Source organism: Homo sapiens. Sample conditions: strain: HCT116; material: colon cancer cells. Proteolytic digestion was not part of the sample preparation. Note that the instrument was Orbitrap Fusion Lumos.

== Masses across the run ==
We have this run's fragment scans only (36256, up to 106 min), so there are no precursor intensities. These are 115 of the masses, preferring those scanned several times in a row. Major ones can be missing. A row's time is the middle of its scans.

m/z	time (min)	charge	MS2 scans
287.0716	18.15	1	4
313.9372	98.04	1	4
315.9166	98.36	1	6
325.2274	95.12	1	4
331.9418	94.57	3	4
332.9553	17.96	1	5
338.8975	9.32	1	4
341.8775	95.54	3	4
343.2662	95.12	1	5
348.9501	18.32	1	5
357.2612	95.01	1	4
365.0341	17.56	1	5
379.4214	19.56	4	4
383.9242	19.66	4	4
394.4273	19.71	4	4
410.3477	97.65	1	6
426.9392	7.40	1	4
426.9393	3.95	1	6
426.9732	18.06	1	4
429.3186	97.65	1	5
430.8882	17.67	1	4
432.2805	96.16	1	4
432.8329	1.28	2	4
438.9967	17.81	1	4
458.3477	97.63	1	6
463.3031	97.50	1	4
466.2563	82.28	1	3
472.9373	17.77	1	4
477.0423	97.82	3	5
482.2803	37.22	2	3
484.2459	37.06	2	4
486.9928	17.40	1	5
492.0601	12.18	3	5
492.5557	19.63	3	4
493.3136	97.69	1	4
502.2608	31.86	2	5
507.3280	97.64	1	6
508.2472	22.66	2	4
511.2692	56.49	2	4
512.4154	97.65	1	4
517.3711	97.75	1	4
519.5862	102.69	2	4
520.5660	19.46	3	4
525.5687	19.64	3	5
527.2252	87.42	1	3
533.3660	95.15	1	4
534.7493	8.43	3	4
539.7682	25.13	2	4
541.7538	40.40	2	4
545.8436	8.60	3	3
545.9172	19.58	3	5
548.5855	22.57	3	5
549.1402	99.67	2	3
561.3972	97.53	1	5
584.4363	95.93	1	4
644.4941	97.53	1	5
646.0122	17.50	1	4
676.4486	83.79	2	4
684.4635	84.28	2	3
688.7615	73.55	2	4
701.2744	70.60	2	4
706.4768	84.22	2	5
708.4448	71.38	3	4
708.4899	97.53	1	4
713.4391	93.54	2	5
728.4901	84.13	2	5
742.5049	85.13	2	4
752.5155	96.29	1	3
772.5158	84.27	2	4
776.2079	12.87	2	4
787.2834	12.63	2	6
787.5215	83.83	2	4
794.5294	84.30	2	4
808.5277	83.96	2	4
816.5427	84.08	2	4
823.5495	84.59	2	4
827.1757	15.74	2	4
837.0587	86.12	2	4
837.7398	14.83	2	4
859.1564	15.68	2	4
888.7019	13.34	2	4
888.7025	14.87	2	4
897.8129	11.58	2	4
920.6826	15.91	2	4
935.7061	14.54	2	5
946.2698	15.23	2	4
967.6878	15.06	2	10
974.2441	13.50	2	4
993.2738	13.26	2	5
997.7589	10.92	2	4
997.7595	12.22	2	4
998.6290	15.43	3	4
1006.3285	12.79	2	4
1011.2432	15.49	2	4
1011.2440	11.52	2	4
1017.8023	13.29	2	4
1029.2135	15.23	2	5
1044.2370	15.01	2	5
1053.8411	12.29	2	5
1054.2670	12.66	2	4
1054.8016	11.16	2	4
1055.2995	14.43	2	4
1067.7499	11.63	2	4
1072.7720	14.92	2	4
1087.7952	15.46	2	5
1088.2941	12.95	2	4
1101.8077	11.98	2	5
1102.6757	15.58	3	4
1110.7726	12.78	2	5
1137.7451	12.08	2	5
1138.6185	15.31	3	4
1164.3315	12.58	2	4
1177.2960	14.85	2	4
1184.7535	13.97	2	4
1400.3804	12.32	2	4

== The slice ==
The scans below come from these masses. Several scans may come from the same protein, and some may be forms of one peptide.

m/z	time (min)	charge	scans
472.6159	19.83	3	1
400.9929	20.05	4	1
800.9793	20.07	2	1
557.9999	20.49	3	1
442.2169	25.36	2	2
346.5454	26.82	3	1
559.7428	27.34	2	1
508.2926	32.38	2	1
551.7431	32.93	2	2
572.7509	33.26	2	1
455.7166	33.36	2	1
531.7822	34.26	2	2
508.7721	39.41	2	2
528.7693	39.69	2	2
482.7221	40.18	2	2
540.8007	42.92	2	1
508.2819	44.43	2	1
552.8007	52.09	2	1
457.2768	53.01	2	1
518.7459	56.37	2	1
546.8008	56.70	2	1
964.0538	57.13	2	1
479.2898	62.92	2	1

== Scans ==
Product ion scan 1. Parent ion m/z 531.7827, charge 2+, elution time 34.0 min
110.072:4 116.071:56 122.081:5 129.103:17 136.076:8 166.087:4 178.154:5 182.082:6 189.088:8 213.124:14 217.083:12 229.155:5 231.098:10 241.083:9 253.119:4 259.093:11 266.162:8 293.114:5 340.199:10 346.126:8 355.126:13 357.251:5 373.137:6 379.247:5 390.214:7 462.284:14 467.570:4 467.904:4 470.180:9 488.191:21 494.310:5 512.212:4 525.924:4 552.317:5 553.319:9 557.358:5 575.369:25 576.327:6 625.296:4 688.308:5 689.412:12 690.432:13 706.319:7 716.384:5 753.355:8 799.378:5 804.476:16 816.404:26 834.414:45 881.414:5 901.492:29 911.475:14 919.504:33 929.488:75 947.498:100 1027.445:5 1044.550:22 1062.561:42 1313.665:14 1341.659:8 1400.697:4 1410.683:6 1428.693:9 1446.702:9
Fragment annotation: 116.071: y1; 229.155: y2; 357.251: y3; 494.310: y4; 690.432: y6; 804.476: y7; 259.093: b2; 373.137: b3; 706.319: b6; 834.414: b7; 947.498: b8; 241.083: b2-H2O; 355.126: b3-H2O; 688.308: b6-H2O; 816.404: b7-H2O; 929.488: b8-H2O; 231.098: a2; 919.504: a8; 1062.561: prec; 266.162: int(HK); 379.247: int(HKI); 462.284: int(PVHK); 575.369: int(PVHKI); 110.072: Imm-H
Possible peptides:
1. EENPVHKIP	0.99
Likely co-fragmented peptide: SSEAHLQQY/2 at m/z 531.75, with 182.082: y1; 512.212: b5; 625.296: b6; 753.355: b7; 881.414: b8

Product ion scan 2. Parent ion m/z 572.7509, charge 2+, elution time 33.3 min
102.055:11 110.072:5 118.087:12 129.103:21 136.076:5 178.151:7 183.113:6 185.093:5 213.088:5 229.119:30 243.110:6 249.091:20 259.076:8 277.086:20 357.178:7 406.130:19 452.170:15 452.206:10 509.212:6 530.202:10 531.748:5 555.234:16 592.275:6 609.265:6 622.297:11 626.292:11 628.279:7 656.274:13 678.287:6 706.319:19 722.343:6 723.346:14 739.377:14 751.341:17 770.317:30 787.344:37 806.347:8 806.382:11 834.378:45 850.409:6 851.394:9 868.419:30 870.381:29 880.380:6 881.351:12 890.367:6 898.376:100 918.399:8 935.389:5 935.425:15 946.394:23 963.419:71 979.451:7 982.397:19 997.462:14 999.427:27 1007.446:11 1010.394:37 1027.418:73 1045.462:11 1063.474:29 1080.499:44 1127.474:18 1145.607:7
Fragment annotation: 118.087: y1; 626.292: y5; 739.377: y6; 868.419: y7; 997.462: y8; 277.086: b2; 406.130: b3; 656.274: b5; 770.317: b6; 898.376: b7; 1027.418: b8; 229.119: y2-H2O; 357.178: y3-H2O; 609.265: y5-NH3; 722.343: y6-NH3; 850.409: y7-H2O; 851.394: y7-NH3; 979.451: y8-H2O; 213.088: b2-CH4SO; 259.076: b2-H2O; 592.275: b5-CH4SO; 706.319: b6-CH4SO; 834.378: b7-CH4SO; 881.351: b7-NH3; 963.419: b8-CH4SO; 1010.394: b8-NH3; 249.091: a2; 628.279: a5; 870.381: a7; 999.427: a8; 243.110: int(NQ); 509.212: int(HNQE); 102.055: Imm-E; 110.072: Imm-H
Possible peptides:
1. M(+15.99)EELHNQEV	0.99

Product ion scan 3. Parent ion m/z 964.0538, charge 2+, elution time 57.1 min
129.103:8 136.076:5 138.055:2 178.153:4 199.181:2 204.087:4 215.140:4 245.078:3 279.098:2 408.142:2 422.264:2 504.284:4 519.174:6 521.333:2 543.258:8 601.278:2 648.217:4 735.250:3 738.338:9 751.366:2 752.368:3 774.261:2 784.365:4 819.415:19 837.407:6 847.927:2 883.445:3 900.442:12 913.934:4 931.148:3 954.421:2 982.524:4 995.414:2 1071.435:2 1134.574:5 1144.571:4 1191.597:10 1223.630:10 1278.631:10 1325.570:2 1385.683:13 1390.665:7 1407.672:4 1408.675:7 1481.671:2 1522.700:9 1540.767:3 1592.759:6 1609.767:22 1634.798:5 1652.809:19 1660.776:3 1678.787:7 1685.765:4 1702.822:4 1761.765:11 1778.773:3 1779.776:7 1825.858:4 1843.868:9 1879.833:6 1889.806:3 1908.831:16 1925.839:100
Fragment annotation: -
Possible peptides: unidentified

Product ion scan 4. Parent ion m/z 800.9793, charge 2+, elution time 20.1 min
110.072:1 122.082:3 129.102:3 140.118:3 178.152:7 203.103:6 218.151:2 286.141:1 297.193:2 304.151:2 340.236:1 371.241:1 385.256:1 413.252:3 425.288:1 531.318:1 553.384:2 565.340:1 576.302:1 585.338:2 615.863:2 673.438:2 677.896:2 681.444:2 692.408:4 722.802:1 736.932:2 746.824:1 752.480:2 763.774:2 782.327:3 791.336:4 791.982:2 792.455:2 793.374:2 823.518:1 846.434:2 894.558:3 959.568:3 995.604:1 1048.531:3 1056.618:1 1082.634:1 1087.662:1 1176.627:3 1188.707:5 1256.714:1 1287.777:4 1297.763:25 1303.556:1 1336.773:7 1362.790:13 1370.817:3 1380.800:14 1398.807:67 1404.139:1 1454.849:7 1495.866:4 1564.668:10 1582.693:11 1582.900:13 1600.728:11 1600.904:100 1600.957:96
Fragment annotation: 218.151: y2; 673.438: y6; 959.568: y9; 1087.662: y10; 1188.707: y11; 1287.777: y12; 413.252: b5; 1056.618: b11; 692.408: b14++; 1454.849: b15; 129.102: y1-H2O; 385.256: a5; 791.982: prec-H2O++; 1600.957: prec
Possible peptides:
1. GAGKVTKSAQKAQKAK	0.90

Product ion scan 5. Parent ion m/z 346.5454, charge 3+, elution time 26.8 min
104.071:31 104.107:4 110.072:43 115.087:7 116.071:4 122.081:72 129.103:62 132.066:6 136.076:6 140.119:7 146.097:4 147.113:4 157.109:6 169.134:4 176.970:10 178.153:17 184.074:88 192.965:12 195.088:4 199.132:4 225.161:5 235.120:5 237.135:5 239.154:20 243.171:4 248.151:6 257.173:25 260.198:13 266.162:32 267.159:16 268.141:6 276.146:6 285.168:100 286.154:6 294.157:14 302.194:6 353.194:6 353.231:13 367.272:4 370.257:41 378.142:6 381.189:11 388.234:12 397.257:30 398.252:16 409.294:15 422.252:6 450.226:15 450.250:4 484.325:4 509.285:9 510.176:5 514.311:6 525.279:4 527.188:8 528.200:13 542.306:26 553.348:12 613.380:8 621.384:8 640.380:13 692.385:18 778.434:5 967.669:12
Fragment annotation: 260.198: y2; 397.257: y3; 199.132: y3++; 553.348: y5; 640.380: y6; 285.168: b2; 398.252: b3; 542.306: b5; 778.434: b7; 243.171: y2-NH3; 267.159: b2-H2O; 268.141: b2-NH3; 525.279: b5-NH3; 257.173: a2; 370.257: a3; 514.311: a5; 294.157: int(GVH); 381.189: int(SGVH); 422.252: int(GVHK); 110.072: Imm-H
Possible peptides:
1. RQISGVHKL	0.99

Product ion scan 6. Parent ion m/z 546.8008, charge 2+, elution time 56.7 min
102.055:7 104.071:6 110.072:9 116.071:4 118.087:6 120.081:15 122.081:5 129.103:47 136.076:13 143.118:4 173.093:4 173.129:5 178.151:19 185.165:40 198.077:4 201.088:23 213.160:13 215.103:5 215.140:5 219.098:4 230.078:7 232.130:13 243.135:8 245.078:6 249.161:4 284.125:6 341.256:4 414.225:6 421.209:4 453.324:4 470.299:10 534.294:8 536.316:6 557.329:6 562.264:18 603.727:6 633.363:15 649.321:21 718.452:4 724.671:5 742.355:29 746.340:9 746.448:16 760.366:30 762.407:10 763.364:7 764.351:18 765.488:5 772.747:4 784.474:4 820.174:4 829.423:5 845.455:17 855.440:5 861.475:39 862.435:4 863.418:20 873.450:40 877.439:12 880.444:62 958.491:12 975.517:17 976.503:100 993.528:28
Fragment annotation: 118.087: y1; 232.130: y2; 880.444: y7; 993.528: y8; 213.160: b2; 341.256: b3; 470.299: b4; 633.363: b5; 746.448: b6; 861.475: b7; 975.517: b8; 215.103: y2-NH3; 862.435: y7-H2O; 863.418: y7-NH3; 976.503: y8-NH3; 958.491: b8-NH3; 185.165: a2; 718.452: a6; 230.078: int(DN); 421.209: int(KEY); 534.294: int(LKEY); 102.055: Imm-E; 136.076: Imm-Y
Possible peptides:
1. VLKEYLDNV	0.99

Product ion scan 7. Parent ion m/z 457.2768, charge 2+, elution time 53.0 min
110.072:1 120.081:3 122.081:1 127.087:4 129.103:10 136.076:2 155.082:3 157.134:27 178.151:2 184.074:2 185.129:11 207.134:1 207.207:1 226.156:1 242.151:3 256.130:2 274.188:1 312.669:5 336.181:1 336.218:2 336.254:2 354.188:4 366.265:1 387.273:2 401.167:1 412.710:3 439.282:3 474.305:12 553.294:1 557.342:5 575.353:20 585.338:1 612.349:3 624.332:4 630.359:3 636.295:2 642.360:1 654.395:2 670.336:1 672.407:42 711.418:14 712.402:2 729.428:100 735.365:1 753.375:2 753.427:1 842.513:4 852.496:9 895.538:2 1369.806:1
Fragment annotation: 274.188: y2; 387.273: y3; 474.305: y4; 575.353: y5; 672.407: y6; 729.428: y7; 842.513: y8; 185.129: b2; 242.151: b3; 557.342: y5-H2O; 654.395: y6-H2O; 711.418: y7-H2O; 712.402: y7-NH3; 157.134: a2; 127.087: int(GP-CO); 155.082: int(GP); 256.130: int(GPT)
Possible peptides:
1. ALGPTSLRV	0.99

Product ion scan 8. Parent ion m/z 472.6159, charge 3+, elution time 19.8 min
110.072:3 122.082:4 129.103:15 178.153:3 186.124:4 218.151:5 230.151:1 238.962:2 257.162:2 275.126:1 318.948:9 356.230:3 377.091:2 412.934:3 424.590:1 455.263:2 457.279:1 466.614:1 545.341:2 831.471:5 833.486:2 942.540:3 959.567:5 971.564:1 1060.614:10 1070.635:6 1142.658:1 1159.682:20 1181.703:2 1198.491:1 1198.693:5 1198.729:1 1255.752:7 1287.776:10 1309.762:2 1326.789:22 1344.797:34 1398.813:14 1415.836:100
Fragment annotation: 218.151: y2; 545.341: y5; 831.471: y8; 959.567: y9; 1060.614: y10; 1159.682: y11; 1287.776: y12; 1344.797: y13; 257.162: b3; 356.230: b4; 457.279: b5; 1070.635: b11; 1198.693: b12; 1326.789: b13; 942.540: y9-NH3; 1142.658: y11-NH3; 1309.762: b13-NH3; 466.614: prec-H2O+++; 1415.836: prec; 186.124: int(GK); 230.151: int(TK)
Possible peptides:
1. AGKVTKSAQKAQKA	0.99

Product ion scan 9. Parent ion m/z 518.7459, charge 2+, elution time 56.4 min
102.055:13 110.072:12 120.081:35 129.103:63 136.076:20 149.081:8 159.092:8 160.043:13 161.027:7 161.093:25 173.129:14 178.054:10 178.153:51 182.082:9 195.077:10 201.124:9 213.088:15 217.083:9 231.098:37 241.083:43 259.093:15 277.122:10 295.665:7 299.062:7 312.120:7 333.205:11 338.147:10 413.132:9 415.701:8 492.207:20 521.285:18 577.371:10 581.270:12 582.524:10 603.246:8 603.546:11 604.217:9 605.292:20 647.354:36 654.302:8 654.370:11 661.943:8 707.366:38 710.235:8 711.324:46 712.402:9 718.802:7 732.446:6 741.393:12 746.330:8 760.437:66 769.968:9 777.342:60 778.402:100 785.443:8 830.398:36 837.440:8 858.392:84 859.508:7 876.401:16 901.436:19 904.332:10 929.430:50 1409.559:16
Fragment annotation: 161.093: y2; 521.285: y5; 707.366: y6; 778.402: y7; 259.093: b2; 876.401: b7; 241.083: b2-H2O; 312.120: b3-H2O; 654.302: b5-H2O; 711.324: b6-H2O; 858.392: b7-H2O; 929.430: b8-H2O; 102.055: a1; 231.098: a2; 120.081: Imm-F; 159.092: Imm-W
Possible peptides:
1. EEAWRGFAA	0.99

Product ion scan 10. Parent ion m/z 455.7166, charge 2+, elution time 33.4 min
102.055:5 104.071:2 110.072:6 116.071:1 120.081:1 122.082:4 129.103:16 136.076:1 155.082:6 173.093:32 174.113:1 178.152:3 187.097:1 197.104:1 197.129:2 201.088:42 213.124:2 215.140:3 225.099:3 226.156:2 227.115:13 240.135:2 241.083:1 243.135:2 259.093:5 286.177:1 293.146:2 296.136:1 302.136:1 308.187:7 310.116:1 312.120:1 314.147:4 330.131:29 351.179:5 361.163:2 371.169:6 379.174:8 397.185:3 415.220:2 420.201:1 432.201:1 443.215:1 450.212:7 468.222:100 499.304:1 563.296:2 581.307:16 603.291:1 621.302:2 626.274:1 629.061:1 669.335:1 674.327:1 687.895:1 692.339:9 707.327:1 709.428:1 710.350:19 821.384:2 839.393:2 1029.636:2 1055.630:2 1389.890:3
Fragment annotation: 227.115: y2; 314.147: y3; 371.169: y4; 468.222: y5; 581.307: y6; 710.350: y7; 839.393: y8; 420.201: y8++; 201.088: b2; 330.131: b3; 443.215: b4; 821.384: b8; 296.136: y3-H2O; 450.212: y5-H2O; 563.296: y6-H2O; 692.339: y7-H2O; 312.120: b3-H2O; 173.093: a2; 302.136: a3; 415.220: a4; 155.082: int(PG); 197.104: int(SH-CO); 215.140: int(EL-CO); 225.099: int(SH); 241.083: int(EE-H2O); 243.135: int(EL); 259.093: int(EE); 379.174: int(PGSH); 102.055: Imm-E; 110.072: Imm-H
Possible peptides:
1. AEELPGSHA	0.99

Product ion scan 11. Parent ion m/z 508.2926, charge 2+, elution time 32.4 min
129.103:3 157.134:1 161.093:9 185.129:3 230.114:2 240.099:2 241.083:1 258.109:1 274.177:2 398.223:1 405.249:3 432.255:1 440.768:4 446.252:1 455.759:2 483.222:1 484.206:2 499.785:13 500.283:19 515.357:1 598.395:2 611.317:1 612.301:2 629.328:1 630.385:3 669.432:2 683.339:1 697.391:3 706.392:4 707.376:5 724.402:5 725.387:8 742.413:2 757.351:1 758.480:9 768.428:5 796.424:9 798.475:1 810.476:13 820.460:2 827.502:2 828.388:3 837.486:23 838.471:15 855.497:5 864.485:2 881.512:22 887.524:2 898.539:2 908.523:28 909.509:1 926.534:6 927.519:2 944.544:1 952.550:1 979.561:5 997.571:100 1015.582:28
Fragment annotation: 161.093: y2; 274.177: y3; 515.357: y5; 630.385: y6; 758.480: y7; 887.524: y8; 258.109: b2; 629.328: b5; 742.413: b6; 855.497: b7; 926.534: b8; 240.099: b2-H2O; 241.083: b2-NH3; 483.222: b4-H2O; 484.206: b4-NH3; 611.317: b5-H2O; 612.301: b5-NH3; 724.402: b6-H2O; 725.387: b6-NH3; 837.486: b7-H2O; 838.471: b7-NH3; 908.523: b8-H2O; 909.509: b8-NH3; 230.114: a2; 827.502: a7; 898.539: a8; 499.785: prec-NH3++; 1015.582: prec
Possible peptides:
1. QEKDKLLAA	0.99

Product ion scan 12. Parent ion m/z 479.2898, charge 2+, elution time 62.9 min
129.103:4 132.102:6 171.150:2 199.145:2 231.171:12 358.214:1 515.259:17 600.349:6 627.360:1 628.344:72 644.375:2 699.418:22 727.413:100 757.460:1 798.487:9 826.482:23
Fragment annotation: 132.102: y1; 231.171: y2; 515.259: b5; 628.344: b6; 727.413: b7; 826.482: b8; 600.349: a6; 699.418: a7; 798.487: a8; 171.150: int(VV-CO); 199.145: int(VV)
Possible peptides:
1. RGDSVIVVL	0.98

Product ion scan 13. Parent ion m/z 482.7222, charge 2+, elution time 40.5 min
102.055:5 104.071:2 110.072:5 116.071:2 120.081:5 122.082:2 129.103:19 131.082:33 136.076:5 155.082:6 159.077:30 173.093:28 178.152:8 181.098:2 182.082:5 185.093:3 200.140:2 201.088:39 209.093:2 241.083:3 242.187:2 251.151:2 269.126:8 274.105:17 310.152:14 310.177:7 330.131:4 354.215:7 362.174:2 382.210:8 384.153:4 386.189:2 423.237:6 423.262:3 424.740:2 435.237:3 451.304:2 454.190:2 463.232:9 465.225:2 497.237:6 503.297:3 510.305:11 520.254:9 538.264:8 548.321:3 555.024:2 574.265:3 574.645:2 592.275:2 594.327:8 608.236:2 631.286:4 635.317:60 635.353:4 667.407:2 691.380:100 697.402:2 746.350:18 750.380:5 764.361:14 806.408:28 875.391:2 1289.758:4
Fragment annotation: 116.071: y1; 173.093: y2; 310.152: y3; 423.237: y4; 538.264: y5; 635.317: y6; 764.361: y7; 201.088: b2; 330.131: b3; 155.082: y2-H2O; 520.254: y5-H2O; 746.350: y7-H2O; 875.391: y8-H2O; 463.232: int(PDLH); 102.055: Imm-E; 110.072: Imm-H
Possible peptides:
1. AEEPDLHGP	0.99

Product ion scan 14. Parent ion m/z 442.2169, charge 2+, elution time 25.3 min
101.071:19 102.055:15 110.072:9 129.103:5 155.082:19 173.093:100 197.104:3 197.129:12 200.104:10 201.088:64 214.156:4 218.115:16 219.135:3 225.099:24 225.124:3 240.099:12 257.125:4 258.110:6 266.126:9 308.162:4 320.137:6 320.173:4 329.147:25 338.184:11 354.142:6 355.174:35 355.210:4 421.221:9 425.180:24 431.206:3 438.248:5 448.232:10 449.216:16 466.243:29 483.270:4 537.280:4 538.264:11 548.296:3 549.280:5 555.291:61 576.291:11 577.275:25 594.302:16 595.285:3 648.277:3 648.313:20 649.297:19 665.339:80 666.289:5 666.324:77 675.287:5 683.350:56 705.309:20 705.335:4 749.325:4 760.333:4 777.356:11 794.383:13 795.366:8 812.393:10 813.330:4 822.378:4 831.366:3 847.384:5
Fragment annotation: 218.115: y2; 355.174: y3; 555.291: y5; 683.350: y6; 812.393: y7; 201.088: b2; 329.147: b3; 666.324: b6; 794.383: b7; 200.104: y2-H2O; 425.180: y4-NH3; 537.280: y5-H2O; 538.264: y5-NH3; 665.339: y6-H2O; 795.366: y7-NH3; 648.313: b6-H2O; 649.297: b6-NH3; 777.356: b7-NH3; 173.093: a2; 197.104: int(SH-CO); 225.099: int(SH); 240.099: int(EQ-H2O); 258.110: int(EQ); 266.126: int(HQ); 320.173: int(LSH-H2O); 338.184: int(LSH); 466.243: int(QLSH); 101.071: Imm-Q; 102.055: Imm-E; 110.072: Imm-H
Possible peptides:
1. AEQLSHQA	0.99

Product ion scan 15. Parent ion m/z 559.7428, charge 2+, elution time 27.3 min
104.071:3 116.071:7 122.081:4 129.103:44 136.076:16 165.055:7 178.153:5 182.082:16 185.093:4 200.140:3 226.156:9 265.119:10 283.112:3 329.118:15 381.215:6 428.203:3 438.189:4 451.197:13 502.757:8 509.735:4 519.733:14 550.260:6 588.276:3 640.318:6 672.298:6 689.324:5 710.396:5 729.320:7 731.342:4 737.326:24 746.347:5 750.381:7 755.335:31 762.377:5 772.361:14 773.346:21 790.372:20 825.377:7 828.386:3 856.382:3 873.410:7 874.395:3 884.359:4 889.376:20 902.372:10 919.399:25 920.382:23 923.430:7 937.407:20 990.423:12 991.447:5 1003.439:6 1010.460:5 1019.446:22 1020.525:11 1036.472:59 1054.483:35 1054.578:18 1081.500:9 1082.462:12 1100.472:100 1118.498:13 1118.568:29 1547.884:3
Fragment annotation: 182.082: y1; 329.118: y2; 889.376: y7; 990.423: y8; 588.276: b5; 689.324: b6; 790.372: b7; 937.407: b8; 265.119: y2-CH4SO; 825.377: y7-CH4SO; 672.298: b6-NH3; 772.361: b7-H2O; 773.346: b7-NH3; 873.410: b8-CH4SO; 919.399: b8-H2O; 920.382: b8-NH3; 762.377: a7; 136.076: Imm-Y
Possible peptides:
1. QTSRDTTM(+15.99)Y	0.99

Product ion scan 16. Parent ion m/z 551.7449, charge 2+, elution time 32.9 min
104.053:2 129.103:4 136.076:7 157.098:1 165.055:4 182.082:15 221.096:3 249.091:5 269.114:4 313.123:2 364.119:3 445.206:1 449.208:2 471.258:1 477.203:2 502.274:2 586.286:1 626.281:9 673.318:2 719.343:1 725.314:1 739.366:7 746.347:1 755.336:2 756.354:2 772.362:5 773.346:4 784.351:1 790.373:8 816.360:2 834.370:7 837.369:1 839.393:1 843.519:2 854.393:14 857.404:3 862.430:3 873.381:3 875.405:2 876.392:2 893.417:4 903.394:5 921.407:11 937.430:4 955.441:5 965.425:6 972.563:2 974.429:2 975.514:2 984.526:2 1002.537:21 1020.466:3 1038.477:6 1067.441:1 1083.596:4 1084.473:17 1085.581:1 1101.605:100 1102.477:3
Against scan 15, the neutral mass is about 16.00 Da lighter. Shared peaks include scan 15's b7 and y1. Moved by the same mass: scan 15's b8 to 921.407, y2 to 313.123, y7 to 873.381, y8 to 974.429.
Fragment annotation: 182.082: y1; 313.123: y2; 873.381: y7; 974.429: y8; 790.373: b7; 921.407: b8; 772.362: b7-H2O; 773.346: b7-NH3; 903.394: b8-H2O; 893.417: a8; 104.053: Imm-M; 136.076: Imm-Y
Possible peptides:
1. QTSRDTTMY	0.95
Likely co-fragmented peptide: M(+15.99)TDIKNDSY/2 at m/z 551.74, with 249.091: b2; 269.114: y2; 364.119: b3; 477.203: b4; 626.281: y5; 719.343: b6; 739.366: y6; 834.370: b7; 854.393: y7; 955.441: y8

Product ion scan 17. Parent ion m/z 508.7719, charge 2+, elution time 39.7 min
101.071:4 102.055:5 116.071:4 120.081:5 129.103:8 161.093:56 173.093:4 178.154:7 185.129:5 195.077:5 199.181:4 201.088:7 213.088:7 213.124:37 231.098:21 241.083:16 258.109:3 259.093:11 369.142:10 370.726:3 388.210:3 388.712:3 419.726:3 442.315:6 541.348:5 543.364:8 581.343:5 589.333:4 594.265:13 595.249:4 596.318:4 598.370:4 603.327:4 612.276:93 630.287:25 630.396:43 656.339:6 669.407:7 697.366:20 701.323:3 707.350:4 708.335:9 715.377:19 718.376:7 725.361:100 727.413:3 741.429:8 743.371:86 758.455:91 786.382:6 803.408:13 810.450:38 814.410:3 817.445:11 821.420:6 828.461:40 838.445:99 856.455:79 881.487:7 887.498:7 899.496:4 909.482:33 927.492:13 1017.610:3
Fragment annotation: 161.093: y2; 543.364: y5; 630.396: y6; 758.455: y7; 887.498: y8; 259.093: b2; 630.287: b5; 743.371: b6; 856.455: b7; 927.492: b8; 741.429: y7-NH3; 370.726: y7-H2O++; 241.083: b2-H2O; 369.142: b3-H2O; 612.276: b5-H2O; 725.361: b6-H2O; 838.445: b7-H2O; 419.726: b7-H2O++; 909.482: b8-H2O; 102.055: a1; 231.098: a2; 715.377: a6; 828.461: a7; 899.496: a8; 185.129: int(IA); 258.109: int(EQ); 101.071: Imm-Q
Possible peptides:
1. EEQSRLIAA	0.99

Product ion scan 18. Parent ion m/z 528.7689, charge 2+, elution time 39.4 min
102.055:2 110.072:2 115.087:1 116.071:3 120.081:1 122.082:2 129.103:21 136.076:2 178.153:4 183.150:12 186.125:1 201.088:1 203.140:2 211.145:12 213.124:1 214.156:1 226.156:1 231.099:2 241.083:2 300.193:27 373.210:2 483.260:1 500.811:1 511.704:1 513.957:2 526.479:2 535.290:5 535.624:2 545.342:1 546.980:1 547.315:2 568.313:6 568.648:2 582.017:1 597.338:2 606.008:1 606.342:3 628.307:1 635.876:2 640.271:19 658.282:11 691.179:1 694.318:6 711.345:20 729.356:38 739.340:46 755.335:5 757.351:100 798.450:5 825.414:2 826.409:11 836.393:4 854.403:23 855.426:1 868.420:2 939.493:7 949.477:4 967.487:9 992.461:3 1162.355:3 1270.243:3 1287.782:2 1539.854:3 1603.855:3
Fragment annotation: 203.140: y2; 300.193: y3; 798.450: y7; 658.282: b5; 757.351: b6; 854.403: b7; 967.487: b8; 241.083: b2-H2O; 640.271: b5-H2O; 739.340: b6-H2O; 836.393: b7-H2O; 949.477: b8-H2O; 102.055: a1; 231.099: a2; 729.356: a6; 826.409: a7; 939.493: a8; 183.150: int(PL-CO); 211.145: int(PL)
Possible peptides:
1. EEERNVPLA	0.99

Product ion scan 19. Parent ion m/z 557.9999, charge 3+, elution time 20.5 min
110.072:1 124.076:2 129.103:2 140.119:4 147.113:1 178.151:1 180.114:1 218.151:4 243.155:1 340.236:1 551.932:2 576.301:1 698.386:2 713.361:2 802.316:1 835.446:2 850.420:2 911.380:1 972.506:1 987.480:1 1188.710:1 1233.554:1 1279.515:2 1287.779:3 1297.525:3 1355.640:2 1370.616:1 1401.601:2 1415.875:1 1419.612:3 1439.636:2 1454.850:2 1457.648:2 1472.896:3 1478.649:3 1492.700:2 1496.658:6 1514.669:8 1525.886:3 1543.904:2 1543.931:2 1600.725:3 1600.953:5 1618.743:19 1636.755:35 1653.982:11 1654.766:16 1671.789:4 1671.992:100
Against scan 4, the neutral mass is about 71.03 Da heavier. The peaks in common include that scan's y2, y11 and y12. Shifted by that mass: that scan's b15 to 1525.886 (b16 here).
Fragment annotation: 147.113: y1; 218.151: y2; 1188.710: y11; 1287.779: y12; 1415.875: y13; 1472.896: y14; 1543.931: y15; 1600.953: y16; 1454.850: b15; 1525.886: b16; 129.103: y1-H2O; 1671.992: prec
Possible peptides:
1. AGAGKVTKSAQKAQKAK	0.90

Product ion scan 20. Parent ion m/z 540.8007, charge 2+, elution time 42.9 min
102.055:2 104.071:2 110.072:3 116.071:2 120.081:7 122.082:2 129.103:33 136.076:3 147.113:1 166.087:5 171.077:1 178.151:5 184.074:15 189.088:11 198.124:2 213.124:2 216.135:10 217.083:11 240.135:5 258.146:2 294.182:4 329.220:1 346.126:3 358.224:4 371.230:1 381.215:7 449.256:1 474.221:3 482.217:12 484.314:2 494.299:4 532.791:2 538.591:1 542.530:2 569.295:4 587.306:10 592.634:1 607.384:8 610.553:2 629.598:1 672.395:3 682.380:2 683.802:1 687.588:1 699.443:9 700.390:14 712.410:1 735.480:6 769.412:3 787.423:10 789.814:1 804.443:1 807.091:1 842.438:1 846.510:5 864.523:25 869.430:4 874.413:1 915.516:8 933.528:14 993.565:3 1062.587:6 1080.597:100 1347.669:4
Fragment annotation: 166.087: y1; 294.182: y2; 381.215: y3; 494.299: y4; 607.384: y5; 735.480: y6; 864.523: y7; 993.565: y8; 217.083: b2; 346.126: b3; 474.221: b4; 587.306: b5; 700.390: b6; 787.423: b7; 915.516: b8; 846.510: y7-H2O; 569.295: b5-H2O; 682.380: b6-H2O; 769.412: b7-H2O; 449.256: b8-H2O++; 189.088: a2; 672.395: a6; 1080.597: prec; 329.220: int(ISK); 371.230: int(EKL); 484.314: int(EKLI); 102.055: Imm-E; 120.081: Imm-F
Possible peptides:
1. SEEKLISKF	0.99

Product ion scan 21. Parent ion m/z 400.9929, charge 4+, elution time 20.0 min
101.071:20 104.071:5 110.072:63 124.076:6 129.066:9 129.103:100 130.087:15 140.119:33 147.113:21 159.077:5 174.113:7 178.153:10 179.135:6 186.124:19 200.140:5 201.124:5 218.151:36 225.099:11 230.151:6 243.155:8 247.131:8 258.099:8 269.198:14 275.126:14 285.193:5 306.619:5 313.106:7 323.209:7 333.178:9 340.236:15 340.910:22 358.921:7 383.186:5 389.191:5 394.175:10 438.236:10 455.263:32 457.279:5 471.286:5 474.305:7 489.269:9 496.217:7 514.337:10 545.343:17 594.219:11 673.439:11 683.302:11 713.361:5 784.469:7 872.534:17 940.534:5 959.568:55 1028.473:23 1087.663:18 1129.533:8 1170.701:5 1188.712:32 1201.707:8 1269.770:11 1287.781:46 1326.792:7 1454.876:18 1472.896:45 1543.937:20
The same neutral mass as scan 4, in a different charge state and at about the same time. The peaks in common include scan 4's y2, y6, y9, y10, y11 and y12.
Fragment annotation: 147.113: y1; 218.151: y2; 474.305: y4; 545.343: y5; 673.439: y6; 872.534: y8; 959.568: y9; 1087.663: y10; 1188.712: y11; 1287.781: y12; 1472.896: y14; 1543.937: y15; 129.066: b2; 129.103: y1-H2O; 130.087: y1-NH3; 200.140: y2-H2O; 201.124: y2-NH3; 457.279: y4-NH3; 784.469: y7-NH3; 471.286: y9-H2O++; 1170.701: y11-H2O; 1269.770: y12-H2O; 1454.876: y14-H2O; 101.071: a2; 159.077: int(SA); 186.124: int(GK); 230.151: int(TK); 285.193: int(GKV)
Possible peptides:
1. GAGKVTKSAQKAQKAK	0.99

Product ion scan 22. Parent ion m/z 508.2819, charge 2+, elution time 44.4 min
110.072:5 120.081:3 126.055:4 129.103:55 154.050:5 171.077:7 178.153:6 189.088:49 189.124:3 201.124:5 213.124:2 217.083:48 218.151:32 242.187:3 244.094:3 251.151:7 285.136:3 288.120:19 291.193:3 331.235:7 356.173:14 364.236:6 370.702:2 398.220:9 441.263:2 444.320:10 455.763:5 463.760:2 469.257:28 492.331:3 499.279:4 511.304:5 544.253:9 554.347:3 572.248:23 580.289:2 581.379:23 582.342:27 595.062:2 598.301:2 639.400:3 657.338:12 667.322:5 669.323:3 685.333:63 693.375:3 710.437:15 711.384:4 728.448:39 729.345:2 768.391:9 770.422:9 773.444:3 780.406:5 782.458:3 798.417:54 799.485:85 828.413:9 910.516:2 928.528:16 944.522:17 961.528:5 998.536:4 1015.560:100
Fragment annotation: 218.151: y2; 331.235: y3; 444.320: y4; 581.379: y5; 291.193: y5++; 728.448: y6; 799.485: y7; 928.528: y8; 217.083: b2; 288.120: b3; 572.248: b5; 685.333: b6; 798.417: b7; 463.760: b8++; 201.124: y2-NH3; 782.458: y7-NH3; 910.516: y8-H2O; 455.763: y8-H2O++; 667.322: b6-H2O; 780.406: b7-H2O; 189.088: a2; 544.253: a5; 657.338: a6; 770.422: a7; 499.279: prec-H2O++; 1015.560: prec; 242.187: int(IK); 251.151: int(HL); 285.136: int(FH); 356.173: int(AFH); 364.236: int(HLI); 398.220: int(FHL); 469.257: int(AFHL); 492.331: int(HLIK); 511.304: int(FHLI); 110.072: Imm-H; 120.081: Imm-F
Possible peptides:
1. SEAFHLIKA	0.99

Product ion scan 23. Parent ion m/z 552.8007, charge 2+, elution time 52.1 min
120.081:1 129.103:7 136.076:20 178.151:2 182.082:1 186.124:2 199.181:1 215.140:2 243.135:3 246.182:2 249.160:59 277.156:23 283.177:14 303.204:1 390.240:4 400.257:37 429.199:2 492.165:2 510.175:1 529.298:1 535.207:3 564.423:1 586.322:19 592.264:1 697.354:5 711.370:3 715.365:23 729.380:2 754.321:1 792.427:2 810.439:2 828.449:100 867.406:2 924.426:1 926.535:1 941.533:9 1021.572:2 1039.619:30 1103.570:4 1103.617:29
Fragment annotation: 246.182: y2; 303.204: y3; 400.257: y4; 529.298: y5; 586.322: y6; 715.365: y7; 828.449: y8; 941.533: y9; 277.156: b2; 390.240: b3; 697.354: y7-H2O; 810.439: y8-H2O; 249.160: a2; 186.124: int(GK); 215.140: int(LE-CO); 243.135: int(LE); 283.177: int(PGK); 429.199: int(LEGE); 136.076: Imm-Y
Possible peptides:
1. YILEGEPGKV	0.99

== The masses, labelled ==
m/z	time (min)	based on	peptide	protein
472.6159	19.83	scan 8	AGKVTKSAQKAQKA	EEF1A1 (or a close relative)
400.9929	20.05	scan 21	GAGKVTKSAQKAQKAK	EEF1A1 (or a close relative)
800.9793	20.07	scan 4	GAGKVTKSAQKAQKAK	EEF1A1 (or a close relative)
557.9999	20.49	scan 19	AGAGKVTKSAQKAQKAK	EEF1A1 (or a close relative)
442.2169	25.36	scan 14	AEQLSHQA	RECQL4
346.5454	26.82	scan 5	RQISGVHKL	ITGB4
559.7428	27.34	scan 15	QTSRDTTM(+15.99)Y	PMPCA
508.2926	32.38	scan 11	QEKDKLLAA	KTN1
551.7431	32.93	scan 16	QTSRDTTMY	PMPCA
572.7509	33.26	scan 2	M(+15.99)EELHNQEV	NONO
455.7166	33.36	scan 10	AEELPGSHA	EIF3B
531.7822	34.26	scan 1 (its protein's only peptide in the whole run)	EENPVHKIP	WDR70 (rests on one peptide)
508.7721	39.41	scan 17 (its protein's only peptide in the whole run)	EEQSRLIAA	APPL1 (rests on one peptide)
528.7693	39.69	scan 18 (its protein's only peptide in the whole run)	EEERNVPLA	CCNG1 (rests on one peptide)
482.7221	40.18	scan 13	AEEPDLHGP	RECQL4
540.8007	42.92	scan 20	SEEKLISKF	ARID1A
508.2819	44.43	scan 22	SEAFHLIKA	GOLGA1
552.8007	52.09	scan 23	YILEGEPGKV	SRP68
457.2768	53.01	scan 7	ALGPTSLRV	ITGB4
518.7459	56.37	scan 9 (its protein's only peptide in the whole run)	EEAWRGFAA	EXD3 (rests on one peptide)
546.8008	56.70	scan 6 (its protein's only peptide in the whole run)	VLKEYLDNV	ABCD3 (rests on one peptide)
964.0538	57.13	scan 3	unknown	-
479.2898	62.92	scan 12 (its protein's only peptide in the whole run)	RGDSVIVVL	SNRPD2 (rests on one peptide)

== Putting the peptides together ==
- Scans 4, 8, 19 and 21: 3 peptides of Elongation factor 1-alpha 1 (EEF1A1, P68104). These scans cover residues 446-462 of its 462 residues. Each could also come from a close relative.
- Scans 5 and 7: 2 peptides of Integrin beta-4 (ITGB4, P16144). These scans cover residues 856-864 and 1538-1546 of its 1822 residues.
- Scans 13 and 14: 2 peptides of ATP-dependent DNA helicase Q4 (RECQL4, O94761). These scans cover residues 659-667 and 882-889 of its 1208 residues.